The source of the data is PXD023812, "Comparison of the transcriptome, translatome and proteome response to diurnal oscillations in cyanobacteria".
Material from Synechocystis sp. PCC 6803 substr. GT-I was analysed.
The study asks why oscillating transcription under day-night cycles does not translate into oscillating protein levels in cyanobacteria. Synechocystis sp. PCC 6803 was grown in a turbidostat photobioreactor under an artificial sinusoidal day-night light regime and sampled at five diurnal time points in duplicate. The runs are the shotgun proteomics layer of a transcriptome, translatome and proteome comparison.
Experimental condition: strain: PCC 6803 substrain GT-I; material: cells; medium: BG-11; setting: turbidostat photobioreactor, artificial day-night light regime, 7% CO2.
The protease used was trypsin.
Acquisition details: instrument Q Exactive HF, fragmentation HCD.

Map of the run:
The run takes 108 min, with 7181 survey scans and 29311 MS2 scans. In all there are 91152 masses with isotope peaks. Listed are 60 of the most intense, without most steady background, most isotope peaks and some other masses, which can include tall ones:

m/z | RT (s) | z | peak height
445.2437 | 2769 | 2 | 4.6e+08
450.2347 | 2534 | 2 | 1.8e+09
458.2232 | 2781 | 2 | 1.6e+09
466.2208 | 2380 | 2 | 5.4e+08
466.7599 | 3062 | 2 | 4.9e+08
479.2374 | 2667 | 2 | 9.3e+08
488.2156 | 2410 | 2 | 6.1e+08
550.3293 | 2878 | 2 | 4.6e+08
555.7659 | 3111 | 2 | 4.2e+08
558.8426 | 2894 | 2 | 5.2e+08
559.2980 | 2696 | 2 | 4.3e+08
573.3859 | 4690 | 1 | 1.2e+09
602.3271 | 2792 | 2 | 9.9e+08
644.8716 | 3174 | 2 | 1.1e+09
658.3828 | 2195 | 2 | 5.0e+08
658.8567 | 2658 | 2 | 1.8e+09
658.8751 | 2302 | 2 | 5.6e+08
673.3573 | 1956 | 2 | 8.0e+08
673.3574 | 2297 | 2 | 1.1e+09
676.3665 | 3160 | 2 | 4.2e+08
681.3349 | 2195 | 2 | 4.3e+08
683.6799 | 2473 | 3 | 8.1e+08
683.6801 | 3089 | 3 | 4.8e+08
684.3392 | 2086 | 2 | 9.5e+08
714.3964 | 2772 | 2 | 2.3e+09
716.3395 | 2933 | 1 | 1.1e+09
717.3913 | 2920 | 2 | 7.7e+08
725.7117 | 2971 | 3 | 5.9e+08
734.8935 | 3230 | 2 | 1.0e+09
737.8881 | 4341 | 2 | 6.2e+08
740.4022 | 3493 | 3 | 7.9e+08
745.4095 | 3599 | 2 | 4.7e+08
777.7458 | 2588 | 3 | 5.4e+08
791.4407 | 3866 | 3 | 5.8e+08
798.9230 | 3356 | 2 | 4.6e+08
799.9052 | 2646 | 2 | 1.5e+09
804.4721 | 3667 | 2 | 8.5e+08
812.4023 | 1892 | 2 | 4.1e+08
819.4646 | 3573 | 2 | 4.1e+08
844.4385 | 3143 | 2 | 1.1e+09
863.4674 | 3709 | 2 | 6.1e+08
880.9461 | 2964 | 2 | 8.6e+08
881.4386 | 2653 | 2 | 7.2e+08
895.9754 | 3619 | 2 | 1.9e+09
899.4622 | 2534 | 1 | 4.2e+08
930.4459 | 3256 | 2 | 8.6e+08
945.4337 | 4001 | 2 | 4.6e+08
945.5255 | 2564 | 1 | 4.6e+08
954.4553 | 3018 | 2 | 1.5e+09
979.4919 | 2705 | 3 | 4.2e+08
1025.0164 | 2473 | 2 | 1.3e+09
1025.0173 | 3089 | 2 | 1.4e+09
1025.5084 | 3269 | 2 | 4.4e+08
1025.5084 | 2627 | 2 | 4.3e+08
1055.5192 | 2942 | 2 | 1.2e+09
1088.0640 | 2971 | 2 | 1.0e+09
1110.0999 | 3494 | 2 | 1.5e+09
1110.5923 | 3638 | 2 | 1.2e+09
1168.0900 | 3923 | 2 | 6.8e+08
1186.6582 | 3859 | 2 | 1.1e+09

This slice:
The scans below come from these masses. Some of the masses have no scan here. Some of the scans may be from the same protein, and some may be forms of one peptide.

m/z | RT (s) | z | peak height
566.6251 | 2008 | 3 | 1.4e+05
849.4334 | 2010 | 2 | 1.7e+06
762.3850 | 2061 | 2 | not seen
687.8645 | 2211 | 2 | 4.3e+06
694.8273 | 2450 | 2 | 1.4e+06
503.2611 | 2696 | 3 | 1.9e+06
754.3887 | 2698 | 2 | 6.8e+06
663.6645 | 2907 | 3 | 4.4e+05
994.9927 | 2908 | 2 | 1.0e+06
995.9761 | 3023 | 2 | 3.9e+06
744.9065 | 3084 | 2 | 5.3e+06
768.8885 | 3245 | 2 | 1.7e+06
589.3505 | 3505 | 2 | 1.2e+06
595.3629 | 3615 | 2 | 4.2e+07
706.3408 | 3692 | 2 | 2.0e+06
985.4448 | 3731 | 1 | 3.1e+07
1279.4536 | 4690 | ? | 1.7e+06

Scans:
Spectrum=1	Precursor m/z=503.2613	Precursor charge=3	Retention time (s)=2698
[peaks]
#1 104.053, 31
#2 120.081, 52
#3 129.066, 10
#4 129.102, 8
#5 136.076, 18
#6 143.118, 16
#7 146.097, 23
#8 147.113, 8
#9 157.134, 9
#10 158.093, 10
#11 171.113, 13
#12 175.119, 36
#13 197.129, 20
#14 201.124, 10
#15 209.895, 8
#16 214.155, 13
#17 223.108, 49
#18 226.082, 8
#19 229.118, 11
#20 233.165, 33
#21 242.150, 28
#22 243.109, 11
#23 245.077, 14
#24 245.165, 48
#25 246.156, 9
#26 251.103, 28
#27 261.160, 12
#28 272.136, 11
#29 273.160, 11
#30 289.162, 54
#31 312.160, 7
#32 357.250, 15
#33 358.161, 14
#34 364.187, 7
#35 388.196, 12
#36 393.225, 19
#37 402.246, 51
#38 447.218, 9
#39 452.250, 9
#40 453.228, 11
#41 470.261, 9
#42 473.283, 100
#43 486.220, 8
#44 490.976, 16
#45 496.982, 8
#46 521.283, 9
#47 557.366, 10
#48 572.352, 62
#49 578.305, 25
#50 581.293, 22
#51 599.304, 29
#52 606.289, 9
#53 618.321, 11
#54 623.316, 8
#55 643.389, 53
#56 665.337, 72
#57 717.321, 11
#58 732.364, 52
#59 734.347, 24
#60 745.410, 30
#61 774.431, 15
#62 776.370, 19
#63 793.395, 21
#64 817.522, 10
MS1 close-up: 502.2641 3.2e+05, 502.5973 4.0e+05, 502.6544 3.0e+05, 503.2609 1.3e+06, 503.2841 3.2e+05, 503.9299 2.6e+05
Candidate: SYLQNQMAVALGGR, probability 99%
Source protein: ATP-dependent zinc metalloprotease FtsH 3 (ftsH3, P72991)
Fragment assignments: 175.12: y1, 289.16: y3, 402.25: y4, 473.28: y5, 572.35: y6, 643.39: y7, 774.43: y8, 251.10: b2, 364.19: b3, 606.29: b5, 734.35: b6, 158.09: y1-NH3, 272.14: y3-NH3, 717.32: b6-NH3, 223.11: a2, 143.12: int. AV-CO, 171.11: int. AV, 243.11: int. QN, 104.05: imm M, 136.08: imm Y
Apparently also in the isolation window: QILDEIQSGQFAR/3 at m/z 502.26, with 242.15: b2, 246.16: y2, 393.23: y3, 470.26: b4, 521.28: y4, 578.31: y5, 599.30: b5, 665.34: y6, 793.40: y7

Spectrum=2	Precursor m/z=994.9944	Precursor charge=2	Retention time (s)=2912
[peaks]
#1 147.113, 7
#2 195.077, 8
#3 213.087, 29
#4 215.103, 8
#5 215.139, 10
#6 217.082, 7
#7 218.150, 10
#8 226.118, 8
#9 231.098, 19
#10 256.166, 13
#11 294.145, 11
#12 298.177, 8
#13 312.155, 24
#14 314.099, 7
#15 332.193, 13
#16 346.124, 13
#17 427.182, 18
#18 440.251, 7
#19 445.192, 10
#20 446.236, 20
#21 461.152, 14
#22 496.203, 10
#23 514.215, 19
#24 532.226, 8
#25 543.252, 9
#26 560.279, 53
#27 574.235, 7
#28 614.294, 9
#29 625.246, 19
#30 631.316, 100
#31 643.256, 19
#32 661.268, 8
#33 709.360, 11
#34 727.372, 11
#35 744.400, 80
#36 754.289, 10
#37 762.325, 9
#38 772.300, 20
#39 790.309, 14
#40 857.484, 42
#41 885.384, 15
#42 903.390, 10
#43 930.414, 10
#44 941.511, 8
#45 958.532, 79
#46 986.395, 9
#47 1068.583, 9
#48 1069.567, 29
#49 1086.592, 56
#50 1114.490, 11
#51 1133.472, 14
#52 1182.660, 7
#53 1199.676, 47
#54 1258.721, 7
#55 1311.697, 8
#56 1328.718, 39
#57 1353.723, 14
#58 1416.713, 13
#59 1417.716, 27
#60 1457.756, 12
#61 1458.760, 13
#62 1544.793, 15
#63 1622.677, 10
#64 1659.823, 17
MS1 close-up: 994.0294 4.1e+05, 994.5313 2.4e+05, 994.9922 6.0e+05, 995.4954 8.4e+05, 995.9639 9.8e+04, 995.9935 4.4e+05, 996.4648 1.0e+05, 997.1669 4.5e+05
Candidate: ETVDSEELQTLLANNNAK, probability 99%
Source protein: ATP-dependent zinc metalloprotease FtsH 3 (ftsH3, P72991)
Fragment assignments: 147.11: y1, 218.15: y2, 332.19: y3, 446.24: y4, 560.28: y5, 631.32: y6, 744.40: y7, 857.48: y8, 958.53: y9, 1086.59: y10, 1199.68: y11, 1328.72: y12, 1457.76: y13, 1544.79: y14, 1659.82: y15, 231.10: b2, 445.19: b4, 532.23: b5, 661.27: b6, 790.31: b7, 903.39: b8, 543.25: y5-NH3, 614.29: y6-NH3, 727.37: y7-NH3, 941.51: y9-NH3, 1068.58: y10-H2O, 1069.57: y10-NH3, 1311.70: y12-NH3, 213.09: b2-H2O, 312.16: b3-H2O, 427.18: b4-H2O, 514.22: b5-H2O, 643.26: b6-H2O, 772.30: b7-H2O, 885.38: b8-H2O, 1114.49: b10-H2O, 215.10: int. VD, 215.14: int. TL, 217.08: int. SE, 346.12: int. SEE, 461.15: int. DSEE, 1458.76: y13 13C

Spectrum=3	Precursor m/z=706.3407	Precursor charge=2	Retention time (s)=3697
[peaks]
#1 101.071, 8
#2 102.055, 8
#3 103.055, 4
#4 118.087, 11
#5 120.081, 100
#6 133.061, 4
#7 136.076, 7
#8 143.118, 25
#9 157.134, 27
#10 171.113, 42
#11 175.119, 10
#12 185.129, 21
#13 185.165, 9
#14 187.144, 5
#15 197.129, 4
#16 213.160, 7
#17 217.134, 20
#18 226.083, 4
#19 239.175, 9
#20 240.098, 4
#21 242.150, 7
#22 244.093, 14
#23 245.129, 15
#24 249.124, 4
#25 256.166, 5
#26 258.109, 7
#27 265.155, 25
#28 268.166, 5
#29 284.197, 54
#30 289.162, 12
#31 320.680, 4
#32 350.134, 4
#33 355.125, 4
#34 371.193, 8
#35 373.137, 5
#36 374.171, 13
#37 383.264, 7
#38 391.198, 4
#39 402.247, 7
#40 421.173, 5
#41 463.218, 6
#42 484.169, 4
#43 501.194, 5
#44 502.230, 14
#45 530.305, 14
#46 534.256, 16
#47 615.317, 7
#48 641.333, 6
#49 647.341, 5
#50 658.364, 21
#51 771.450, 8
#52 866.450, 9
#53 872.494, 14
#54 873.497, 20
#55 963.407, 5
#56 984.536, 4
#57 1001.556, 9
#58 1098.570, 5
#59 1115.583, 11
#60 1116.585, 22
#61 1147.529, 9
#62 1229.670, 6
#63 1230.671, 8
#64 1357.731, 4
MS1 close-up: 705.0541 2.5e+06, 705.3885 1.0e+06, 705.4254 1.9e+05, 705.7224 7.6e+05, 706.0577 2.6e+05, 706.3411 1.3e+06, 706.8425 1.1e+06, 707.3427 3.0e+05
Candidate: AIADYLQENEFV, probability 99%
Source protein: Slr0440 protein (slr0440, Q55130)
Fragment assignments: 118.09: y1, 265.16: y2, 185.13: b2, 256.17: b3, 371.19: b4, 534.26: b5, 647.34: b6, 1147.53: b10, 157.13: a2, 350.13: int. ADY, 355.13: int. ENE-H2O, 373.14: int. ENE, 463.22: int. IADY, 501.19: int. QENE, 101.07: imm Q, 102.06: imm E, 120.08: imm F, 136.08: imm Y

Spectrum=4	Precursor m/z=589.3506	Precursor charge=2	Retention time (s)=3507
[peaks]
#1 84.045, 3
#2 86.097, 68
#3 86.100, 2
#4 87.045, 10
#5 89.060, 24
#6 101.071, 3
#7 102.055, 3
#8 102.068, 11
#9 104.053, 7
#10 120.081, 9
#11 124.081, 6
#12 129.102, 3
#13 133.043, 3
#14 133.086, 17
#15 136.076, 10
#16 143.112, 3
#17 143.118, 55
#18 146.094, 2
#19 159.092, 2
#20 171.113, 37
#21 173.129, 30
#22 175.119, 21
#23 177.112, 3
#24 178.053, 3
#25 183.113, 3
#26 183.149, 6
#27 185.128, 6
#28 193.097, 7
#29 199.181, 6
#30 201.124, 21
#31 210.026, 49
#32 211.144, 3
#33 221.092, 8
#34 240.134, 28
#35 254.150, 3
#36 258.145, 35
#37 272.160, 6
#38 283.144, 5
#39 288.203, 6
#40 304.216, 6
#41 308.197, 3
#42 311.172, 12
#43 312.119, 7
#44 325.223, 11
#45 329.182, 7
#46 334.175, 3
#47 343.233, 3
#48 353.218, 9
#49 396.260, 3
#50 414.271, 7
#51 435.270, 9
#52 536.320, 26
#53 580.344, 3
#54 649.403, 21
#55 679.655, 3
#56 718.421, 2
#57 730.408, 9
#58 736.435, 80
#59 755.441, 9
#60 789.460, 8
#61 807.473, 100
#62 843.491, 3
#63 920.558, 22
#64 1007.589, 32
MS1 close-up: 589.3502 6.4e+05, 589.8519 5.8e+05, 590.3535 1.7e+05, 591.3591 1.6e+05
Candidate: GLSLASLTFIR, probability 99%
Source protein: Sll0497 protein (sll0497, Q55492)
Fragment assignments: 175.12: y1, 288.20: y2, 435.27: y3, 536.32: y4, 649.40: y5, 736.44: y6, 807.47: y7, 920.56: y8, 1007.59: y9, 171.11: b2, 258.15: b3, 718.42: y6-H2O, 789.46: y7-H2O, 240.13: b3-H2O, 353.22: b4-H2O, 143.12: a2, 580.34: precursor-H2O++, 173.13: int. LS-CO, 183.11: int. LS-H2O, 185.13: int. LA, 201.12: int. LS, 254.15: int. SLA-H2O, 272.16: int. SLA, 86.10: imm L/I, 120.08: imm F

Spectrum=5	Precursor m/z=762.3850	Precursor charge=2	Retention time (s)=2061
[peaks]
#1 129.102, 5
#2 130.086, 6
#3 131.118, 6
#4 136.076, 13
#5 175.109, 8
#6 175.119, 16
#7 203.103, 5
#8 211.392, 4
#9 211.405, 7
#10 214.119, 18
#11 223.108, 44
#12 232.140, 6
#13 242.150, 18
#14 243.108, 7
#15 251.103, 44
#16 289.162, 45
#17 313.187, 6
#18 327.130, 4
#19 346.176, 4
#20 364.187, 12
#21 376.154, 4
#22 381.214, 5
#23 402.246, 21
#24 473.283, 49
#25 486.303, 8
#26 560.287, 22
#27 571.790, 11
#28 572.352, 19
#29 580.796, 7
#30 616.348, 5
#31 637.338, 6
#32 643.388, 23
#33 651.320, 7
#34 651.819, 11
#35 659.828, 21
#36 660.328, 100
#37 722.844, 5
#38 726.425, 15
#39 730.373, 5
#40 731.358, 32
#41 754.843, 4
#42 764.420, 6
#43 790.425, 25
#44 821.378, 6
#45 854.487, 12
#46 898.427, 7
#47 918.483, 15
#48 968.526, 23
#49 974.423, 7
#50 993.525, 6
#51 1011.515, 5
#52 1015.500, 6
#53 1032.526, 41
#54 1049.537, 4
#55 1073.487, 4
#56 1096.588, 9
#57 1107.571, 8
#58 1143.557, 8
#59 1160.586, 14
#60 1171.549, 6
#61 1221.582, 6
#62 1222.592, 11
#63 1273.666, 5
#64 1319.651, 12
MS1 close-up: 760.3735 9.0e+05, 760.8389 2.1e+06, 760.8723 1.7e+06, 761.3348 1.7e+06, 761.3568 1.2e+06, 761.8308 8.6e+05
Compared with scan 1, this peptide measures about 15.99 Da heavier. Recurring here: scan 1's b2, b3, y1, y3, y4, y5, y6 and y7. Moved by the same mass: that scan's y8 to 790.43.
Candidate: SYLQNQM(+15.99)AVALGGR, probability 99%
Source protein: ATP-dependent zinc metalloprotease FtsH 3 (ftsH3, P72991)
Fragment assignments: 175.12: y1, 232.14: y2, 289.16: y3, 402.25: y4, 473.28: y5, 572.35: y6, 643.39: y7, 790.43: y8, 918.48: y9, 1032.53: y10, 1160.59: y11, 580.80: y11++, 1273.67: y12, 637.34: y12++, 251.10: b2, 364.19: b3, 726.43: y8-CH4SO, 854.49: y9-CH4SO, 968.53: y10-CH4SO, 1015.50: y10-NH3, 1096.59: y11-CH4SO, 1143.56: y11-NH3, 346.18: b3-H2O, 223.11: a2, 242.15: int. LQ, 243.11: int. QN, 136.08: imm Y

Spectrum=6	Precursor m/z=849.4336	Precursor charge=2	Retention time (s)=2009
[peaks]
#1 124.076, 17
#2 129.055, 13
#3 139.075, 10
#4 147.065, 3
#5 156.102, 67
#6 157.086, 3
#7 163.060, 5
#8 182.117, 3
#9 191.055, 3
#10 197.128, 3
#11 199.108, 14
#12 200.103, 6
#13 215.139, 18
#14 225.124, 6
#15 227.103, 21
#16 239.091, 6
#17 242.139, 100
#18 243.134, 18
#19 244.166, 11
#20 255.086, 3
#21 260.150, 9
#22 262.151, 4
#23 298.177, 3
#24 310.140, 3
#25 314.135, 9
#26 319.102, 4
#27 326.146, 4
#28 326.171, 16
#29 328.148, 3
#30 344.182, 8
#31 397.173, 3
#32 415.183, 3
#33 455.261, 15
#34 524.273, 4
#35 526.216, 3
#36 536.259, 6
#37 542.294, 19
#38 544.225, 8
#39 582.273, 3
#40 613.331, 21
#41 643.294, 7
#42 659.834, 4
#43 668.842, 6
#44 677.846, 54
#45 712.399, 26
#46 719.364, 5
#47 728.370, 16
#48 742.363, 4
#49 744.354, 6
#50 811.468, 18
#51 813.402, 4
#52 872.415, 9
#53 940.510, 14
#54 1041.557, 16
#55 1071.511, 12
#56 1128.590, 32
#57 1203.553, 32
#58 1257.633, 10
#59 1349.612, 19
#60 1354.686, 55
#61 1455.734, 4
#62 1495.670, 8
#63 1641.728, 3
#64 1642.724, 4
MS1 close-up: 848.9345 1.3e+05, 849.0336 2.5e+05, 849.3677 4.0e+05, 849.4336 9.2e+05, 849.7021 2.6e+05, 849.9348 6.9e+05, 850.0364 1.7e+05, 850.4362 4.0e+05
Candidate: ELTPESTEVVASPNPK, probability 99%
Source protein: Histidinol-phosphatase (suhB, P73806)
Fragment assignments: 244.17: y2, 455.26: y4, 542.29: y5, 613.33: y6, 712.40: y7, 811.47: y8, 940.51: y9, 1041.56: y10, 1128.59: y11, 1257.63: y12, 1354.69: y13, 677.85: y13++, 1455.73: y14, 728.37: y14++, 243.13: b2, 344.18: b3, 668.84: y13-H2O++, 719.36: y14-H2O++, 225.12: b2-H2O, 326.17: b3-H2O, 215.14: a2, 199.11: int. TP, 227.10: int. PE, 310.14: int. TPE-H2O, 314.14: int. PES, 328.15: int. TPE, 415.18: int. TPES, 544.23: int. PESTE, 643.29: int. PESTEV

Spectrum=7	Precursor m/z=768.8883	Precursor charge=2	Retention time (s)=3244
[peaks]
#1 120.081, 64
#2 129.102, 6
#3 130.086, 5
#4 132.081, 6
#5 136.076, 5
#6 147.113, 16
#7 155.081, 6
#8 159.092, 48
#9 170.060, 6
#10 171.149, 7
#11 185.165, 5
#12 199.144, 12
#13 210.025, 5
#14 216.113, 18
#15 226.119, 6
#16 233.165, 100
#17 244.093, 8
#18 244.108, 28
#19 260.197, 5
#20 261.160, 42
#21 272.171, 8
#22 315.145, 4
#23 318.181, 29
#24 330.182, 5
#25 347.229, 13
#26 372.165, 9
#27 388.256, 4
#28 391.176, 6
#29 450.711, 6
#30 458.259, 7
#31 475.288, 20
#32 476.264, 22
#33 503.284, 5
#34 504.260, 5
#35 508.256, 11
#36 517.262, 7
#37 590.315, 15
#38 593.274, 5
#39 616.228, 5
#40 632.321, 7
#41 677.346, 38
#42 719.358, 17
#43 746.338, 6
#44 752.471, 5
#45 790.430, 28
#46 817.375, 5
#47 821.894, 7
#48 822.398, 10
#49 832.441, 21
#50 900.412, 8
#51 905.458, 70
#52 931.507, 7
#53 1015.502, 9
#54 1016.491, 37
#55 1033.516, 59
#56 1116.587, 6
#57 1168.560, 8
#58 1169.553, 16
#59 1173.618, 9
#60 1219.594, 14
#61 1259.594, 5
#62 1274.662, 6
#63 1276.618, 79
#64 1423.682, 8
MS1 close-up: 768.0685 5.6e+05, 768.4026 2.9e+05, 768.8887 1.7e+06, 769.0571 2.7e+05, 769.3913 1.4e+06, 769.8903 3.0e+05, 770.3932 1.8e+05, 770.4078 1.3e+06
Candidate: LFGWQDLSDQSIK, probability 99%
Source protein: beta-N-acetylhexosaminidase (bgl, P74340)
Fragment assignments: 147.11: y1, 260.20: y2, 347.23: y3, 475.29: y4, 590.32: y5, 677.35: y6, 790.43: y7, 905.46: y8, 1033.52: y9, 517.26: y9++, 1219.59: y10, 1276.62: y11, 1423.68: y12, 261.16: b2, 318.18: b3, 504.26: b4, 632.32: b5, 129.10: y1-H2O, 130.09: y1-NH3, 458.26: y4-NH3, 1015.50: y9-H2O, 1016.49: y9-NH3, 508.26: y9-H2O++, 233.17: a2, 476.26: a4, 216.11: int. GW-CO, 244.09: int. QD, 244.11: int. GW, 315.15: int. WQ, 372.17: int. GWQ, 391.18: int. FGW, 120.08: imm F, 159.09: imm W

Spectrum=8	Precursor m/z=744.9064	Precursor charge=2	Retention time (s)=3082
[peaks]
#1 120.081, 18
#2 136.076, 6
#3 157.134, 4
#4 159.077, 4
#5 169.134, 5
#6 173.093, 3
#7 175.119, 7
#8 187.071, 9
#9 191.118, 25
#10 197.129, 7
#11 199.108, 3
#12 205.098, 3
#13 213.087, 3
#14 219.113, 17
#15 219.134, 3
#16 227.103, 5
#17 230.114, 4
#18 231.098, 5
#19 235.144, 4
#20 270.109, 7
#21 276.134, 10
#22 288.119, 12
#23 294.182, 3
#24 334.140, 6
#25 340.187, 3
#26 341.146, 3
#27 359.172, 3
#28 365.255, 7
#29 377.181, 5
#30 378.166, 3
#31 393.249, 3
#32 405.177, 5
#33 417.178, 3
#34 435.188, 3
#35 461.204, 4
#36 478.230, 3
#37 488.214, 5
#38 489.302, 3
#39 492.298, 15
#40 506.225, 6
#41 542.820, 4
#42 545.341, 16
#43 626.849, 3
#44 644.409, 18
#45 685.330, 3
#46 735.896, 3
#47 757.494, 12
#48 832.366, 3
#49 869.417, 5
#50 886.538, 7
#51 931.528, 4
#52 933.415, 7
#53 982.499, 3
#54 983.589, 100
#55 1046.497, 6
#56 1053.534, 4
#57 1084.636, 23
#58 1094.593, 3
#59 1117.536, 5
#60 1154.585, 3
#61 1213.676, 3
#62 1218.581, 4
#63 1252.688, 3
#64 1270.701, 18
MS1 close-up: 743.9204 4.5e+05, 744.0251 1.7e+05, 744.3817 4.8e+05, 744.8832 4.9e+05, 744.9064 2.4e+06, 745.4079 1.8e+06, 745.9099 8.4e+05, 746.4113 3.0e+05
Candidate: AFGETPEIVGTLVR, probability 99%
Source protein: beta-N-acetylhexosaminidase (bgl, P74340)
Fragment assignments: 175.12: y1, 545.34: y5, 644.41: y6, 757.49: y7, 886.54: y8, 983.59: y9, 492.30: y9++, 1084.64: y10, 542.82: y10++, 1213.68: y11, 1270.70: y12, 219.11: b2, 276.13: b3, 405.18: b4, 506.23: b5, 1252.69: y12-H2O, 626.85: y12-H2O++, 488.21: b5-H2O, 191.12: a2, 377.18: a4, 478.23: a5, 735.90: precursor-H2O++, 159.08: int. GT, 187.07: int. GE, 199.11: int. TP, 205.10: int. FG, 213.09: int. ET-H2O, 227.10: int. PE, 231.10: int. ET, 270.11: int. GET-H2O, 288.12: int. GET, 334.14: int. FGE, 340.19: int. PEI, 435.19: int. FGET, 120.08: imm F

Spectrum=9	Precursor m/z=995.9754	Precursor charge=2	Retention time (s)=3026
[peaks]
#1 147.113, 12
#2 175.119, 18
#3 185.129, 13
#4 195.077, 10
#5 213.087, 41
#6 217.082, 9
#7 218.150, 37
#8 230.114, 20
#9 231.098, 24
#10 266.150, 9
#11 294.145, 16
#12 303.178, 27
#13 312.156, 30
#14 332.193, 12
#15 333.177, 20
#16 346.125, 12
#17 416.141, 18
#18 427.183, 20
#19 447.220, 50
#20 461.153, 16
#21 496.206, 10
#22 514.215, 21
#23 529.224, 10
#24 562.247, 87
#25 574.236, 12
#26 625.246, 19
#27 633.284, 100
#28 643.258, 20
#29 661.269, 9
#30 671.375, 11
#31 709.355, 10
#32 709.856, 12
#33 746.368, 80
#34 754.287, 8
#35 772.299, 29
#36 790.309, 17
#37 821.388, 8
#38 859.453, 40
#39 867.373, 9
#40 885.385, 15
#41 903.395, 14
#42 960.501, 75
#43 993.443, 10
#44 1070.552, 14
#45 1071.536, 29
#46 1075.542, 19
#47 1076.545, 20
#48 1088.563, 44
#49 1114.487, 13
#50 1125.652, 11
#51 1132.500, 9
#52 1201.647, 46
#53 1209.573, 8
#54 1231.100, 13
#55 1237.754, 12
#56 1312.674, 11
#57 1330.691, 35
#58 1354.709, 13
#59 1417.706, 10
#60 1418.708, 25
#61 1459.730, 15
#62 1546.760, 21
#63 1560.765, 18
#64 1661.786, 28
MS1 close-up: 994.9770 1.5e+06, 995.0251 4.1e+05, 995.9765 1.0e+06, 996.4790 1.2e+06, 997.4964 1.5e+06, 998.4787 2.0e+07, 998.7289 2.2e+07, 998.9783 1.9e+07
Relative to scan 2, the neutral mass is about 1.96 Da heavier. Recurring here: scan 2's b2, b6, b7, b8, y1 and y2. Shifted by that mass: scan 2's y5 to 562.25, y6 to 633.28, y7 to 746.37, y8 to 859.45, y9 to 960.50.
Candidate: ETVDSEELQTLLAN(+0.98)NN(+0.98)AK, probability 80% / ETVDSEELQTLLAN(+0.98)N(+0.98)NAK, probability 15%
Source protein: ATP-dependent zinc metalloprotease FtsH 3 (ftsH3, P72991)
Fragment assignments for the first candidate: 147.11: y1, 218.15: y2, 333.18: y3, 447.22: y4, 562.25: y5, 633.28: y6, 746.37: y7, 859.45: y8, 960.50: y9, 1088.56: y10, 1201.65: y11, 1330.69: y12, 1459.73: y13, 1546.76: y14, 1661.79: y15, 231.10: b2, 661.27: b6, 790.31: b7, 903.40: b8, 1132.50: b10, 1070.55: y10-H2O, 1071.54: y10-NH3, 1312.67: y12-H2O, 213.09: b2-H2O, 312.16: b3-H2O, 427.18: b4-H2O, 514.22: b5-H2O, 643.26: b6-H2O, 772.30: b7-H2O, 885.39: b8-H2O, 1114.49: b10-H2O, 185.13: int. LA, 217.08: int. SE, 230.11: int. QT, 346.13: int. SEE, 416.14: int. AN(+0.98)NN(+0.98), 461.15: int. DSEE

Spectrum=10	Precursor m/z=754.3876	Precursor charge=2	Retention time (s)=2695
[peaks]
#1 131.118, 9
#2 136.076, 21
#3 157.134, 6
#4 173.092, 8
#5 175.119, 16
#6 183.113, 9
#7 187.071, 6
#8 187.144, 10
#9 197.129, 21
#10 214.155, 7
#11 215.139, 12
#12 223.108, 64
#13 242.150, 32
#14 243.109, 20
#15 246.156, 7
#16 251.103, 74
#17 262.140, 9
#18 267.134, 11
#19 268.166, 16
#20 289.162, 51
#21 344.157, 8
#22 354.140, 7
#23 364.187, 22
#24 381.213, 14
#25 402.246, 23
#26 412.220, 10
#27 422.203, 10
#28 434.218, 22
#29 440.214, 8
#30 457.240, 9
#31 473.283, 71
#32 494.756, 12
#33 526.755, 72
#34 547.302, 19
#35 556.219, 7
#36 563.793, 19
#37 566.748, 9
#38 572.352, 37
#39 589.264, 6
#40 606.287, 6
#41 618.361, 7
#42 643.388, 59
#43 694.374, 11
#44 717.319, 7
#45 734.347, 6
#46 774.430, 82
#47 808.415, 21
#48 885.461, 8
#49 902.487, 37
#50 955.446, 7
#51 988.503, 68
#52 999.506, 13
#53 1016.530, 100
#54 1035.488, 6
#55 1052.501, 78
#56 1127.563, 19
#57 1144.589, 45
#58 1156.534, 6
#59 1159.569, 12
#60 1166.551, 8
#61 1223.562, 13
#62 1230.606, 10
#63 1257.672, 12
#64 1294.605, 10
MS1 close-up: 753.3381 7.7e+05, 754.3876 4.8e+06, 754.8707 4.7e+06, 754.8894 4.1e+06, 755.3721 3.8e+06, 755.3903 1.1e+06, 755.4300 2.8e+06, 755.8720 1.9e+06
Same neutral mass as scan 1, in a different charge state and at about the same time. Recurring here: that scan's b6, y1, y3, y4, y5, y6, y7 and y8.
Candidate: SYLQNQMAVALGGR, probability 99%
Source protein: ATP-dependent zinc metalloprotease FtsH 3 (ftsH3, P72991)
Fragment assignments: 175.12: y1, 289.16: y3, 402.25: y4, 473.28: y5, 572.35: y6, 643.39: y7, 774.43: y8, 902.49: y9, 1016.53: y10, 1144.59: y11, 1257.67: y12, 251.10: b2, 364.19: b3, 606.29: b5, 734.35: b6, 1035.49: b9, 885.46: y9-NH3, 999.51: y10-NH3, 1127.56: y11-NH3, 589.26: b5-NH3, 717.32: b6-NH3, 223.11: a2, 214.16: int. LQ-CO, 242.15: int. LQ, 243.11: int. QN, 136.08: imm Y
Apparently also in the isolation window: LTAGNPM(+15.99)NFLGMAR/2 at m/z 754.87, with 215.14: b2, 246.16: y2, 434.22: y4, 457.24: b5, 547.30: y5, 694.37: y6, 808.42: y7, 955.45: y8, 1052.50: y9, 1166.55: y10, 1223.56: y11, 1294.61: y12

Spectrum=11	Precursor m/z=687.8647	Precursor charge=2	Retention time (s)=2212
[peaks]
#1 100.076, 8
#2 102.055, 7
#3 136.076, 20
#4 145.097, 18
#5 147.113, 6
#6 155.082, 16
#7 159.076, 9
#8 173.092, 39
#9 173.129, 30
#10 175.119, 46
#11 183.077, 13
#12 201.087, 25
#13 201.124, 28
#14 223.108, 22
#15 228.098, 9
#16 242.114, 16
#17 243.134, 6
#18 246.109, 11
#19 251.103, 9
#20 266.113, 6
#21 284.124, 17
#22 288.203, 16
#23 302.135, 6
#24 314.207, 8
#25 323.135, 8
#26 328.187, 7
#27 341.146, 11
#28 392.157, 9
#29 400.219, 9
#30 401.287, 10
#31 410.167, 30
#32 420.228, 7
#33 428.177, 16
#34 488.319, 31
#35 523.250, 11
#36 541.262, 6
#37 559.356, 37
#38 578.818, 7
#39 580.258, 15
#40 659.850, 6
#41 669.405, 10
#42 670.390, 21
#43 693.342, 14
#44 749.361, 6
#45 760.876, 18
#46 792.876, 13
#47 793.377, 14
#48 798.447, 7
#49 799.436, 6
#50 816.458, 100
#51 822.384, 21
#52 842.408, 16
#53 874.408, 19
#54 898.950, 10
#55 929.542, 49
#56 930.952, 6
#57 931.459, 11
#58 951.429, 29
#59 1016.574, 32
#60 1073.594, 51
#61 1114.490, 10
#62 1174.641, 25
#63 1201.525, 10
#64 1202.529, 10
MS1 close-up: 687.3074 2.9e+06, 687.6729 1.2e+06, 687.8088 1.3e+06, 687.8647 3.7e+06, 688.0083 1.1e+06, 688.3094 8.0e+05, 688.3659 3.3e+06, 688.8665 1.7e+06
Candidate: EATGSLEQASLIR, probability 99%
Source protein: 4-hydroxy-tetrahydrodipicolinate synthase (dapA, Q55513)
Fragment assignments: 175.12: y1, 288.20: y2, 401.29: y3, 488.32: y4, 559.36: y5, 816.46: y7, 929.54: y8, 1016.57: y9, 1073.59: y10, 1174.64: y11, 201.09: b2, 302.14: b3, 669.41: y6-H2O, 670.39: y6-NH3, 798.45: y7-H2O, 799.44: y7-NH3, 400.22: y7-NH3++, 578.82: y11-H2O++, 183.08: b2-H2O, 284.12: b3-H2O, 341.15: b4-H2O, 428.18: b5-H2O, 541.26: b6-H2O, 102.06: a1, 173.09: a2, 159.08: int. TG, 173.13: int. SL-CO, 201.12: int. SL, 228.10: int. TGS-H2O, 243.13: int. LE, 246.11: int. TGS, 314.21: int. SLI
Apparently also in the isolation window: ATSYEEIC(+57.02)AAMK/2 at m/z 687.31, with 147.11: y1, 420.23: y4, 580.26: y5, 693.34: y6, 822.38: y7, 951.43: y8, 1114.49: y9, 1201.53: y10

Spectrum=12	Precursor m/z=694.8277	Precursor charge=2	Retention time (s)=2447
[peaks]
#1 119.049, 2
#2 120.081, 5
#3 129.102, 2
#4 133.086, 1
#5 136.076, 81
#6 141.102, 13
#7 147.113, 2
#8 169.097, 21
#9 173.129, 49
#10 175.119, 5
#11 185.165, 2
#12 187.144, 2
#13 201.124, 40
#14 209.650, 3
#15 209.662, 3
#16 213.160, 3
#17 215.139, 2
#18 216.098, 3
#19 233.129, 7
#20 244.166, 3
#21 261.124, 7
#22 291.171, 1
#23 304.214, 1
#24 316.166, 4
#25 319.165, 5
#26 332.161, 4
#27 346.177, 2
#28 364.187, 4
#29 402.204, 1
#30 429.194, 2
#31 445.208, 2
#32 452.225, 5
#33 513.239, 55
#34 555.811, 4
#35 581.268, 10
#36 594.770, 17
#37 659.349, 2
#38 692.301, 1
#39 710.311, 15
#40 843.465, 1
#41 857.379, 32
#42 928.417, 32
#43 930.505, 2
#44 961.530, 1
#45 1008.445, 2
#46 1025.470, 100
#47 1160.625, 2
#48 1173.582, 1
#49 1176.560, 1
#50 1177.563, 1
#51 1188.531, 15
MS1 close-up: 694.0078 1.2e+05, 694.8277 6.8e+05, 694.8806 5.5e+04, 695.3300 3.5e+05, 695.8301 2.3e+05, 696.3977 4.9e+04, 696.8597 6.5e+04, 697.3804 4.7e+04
Candidate: SIYPAFEENYR, probability 99%
Source protein: Slr0440 protein (slr0440, Q55130)
Fragment assignments: 175.12: y1, 452.23: y3, 581.27: y4, 710.31: y5, 857.38: y6, 429.19: y6++, 928.42: y7, 1025.47: y8, 513.24: y8++, 1188.53: y9, 594.77: y9++, 201.12: b2, 364.19: b3, 692.30: y5-H2O, 1008.45: y8-NH3, 346.18: b3-H2O, 173.13: a2, 141.10: int. PA-CO, 169.10: int. PA, 233.13: int. YP-CO, 261.12: int. YP, 316.17: int. PAF, 332.16: int. YPA, 445.21: int. PAFE, 120.08: imm F, 136.08: imm Y

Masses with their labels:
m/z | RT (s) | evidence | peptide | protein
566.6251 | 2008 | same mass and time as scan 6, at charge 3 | ELTPESTEVVASPNPK | suhB
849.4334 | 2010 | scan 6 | ELTPESTEVVASPNPK | suhB
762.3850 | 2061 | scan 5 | SYLQNQM(+15.99)AVALGGR | ftsH3
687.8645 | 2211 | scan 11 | EATGSLEQASLIR | dapA
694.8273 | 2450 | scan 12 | SIYPAFEENYR | Slr0440 protein (Q55130)
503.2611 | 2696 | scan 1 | SYLQNQMAVALGGR | ftsH3
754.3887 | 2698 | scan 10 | SYLQNQMAVALGGR | ftsH3
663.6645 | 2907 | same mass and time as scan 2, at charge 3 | ETVDSEELQTLLANNNAK | ftsH3
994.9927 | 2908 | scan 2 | ETVDSEELQTLLANNNAK | ftsH3
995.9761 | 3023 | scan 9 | ETVDSEELQTLLAN(+0.98)NN(+0.98)AK (site uncertain) | ftsH3
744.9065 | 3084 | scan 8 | AFGETPEIVGTLVR | bgl
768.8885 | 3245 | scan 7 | LFGWQDLSDQSIK | bgl
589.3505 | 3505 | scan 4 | GLSLASLTFIR | Sll0497 protein (Q55492)
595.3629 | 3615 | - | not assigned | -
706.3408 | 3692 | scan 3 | AIADYLQENEFV | Slr0440 protein (Q55130)
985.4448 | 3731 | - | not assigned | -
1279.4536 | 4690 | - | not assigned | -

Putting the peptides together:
- Scans 1, 2, 5, 9 and 10: 2 peptides of ATP-dependent zinc metalloprotease FtsH 3 (ftsH3, P72991). These scans cover residues 472-485 and 594-611 of its 616 residues.
- Scans 3 and 12: 2 peptides of Slr0440 protein (slr0440, Q55130). These scans cover residues 33-43 and 256-267 of its 267 residues.
- Scans 7 and 8: 2 peptides of beta-N-acetylhexosaminidase (bgl, P74340). These scans cover residues 161-174 and 520-532 of its 538 residues.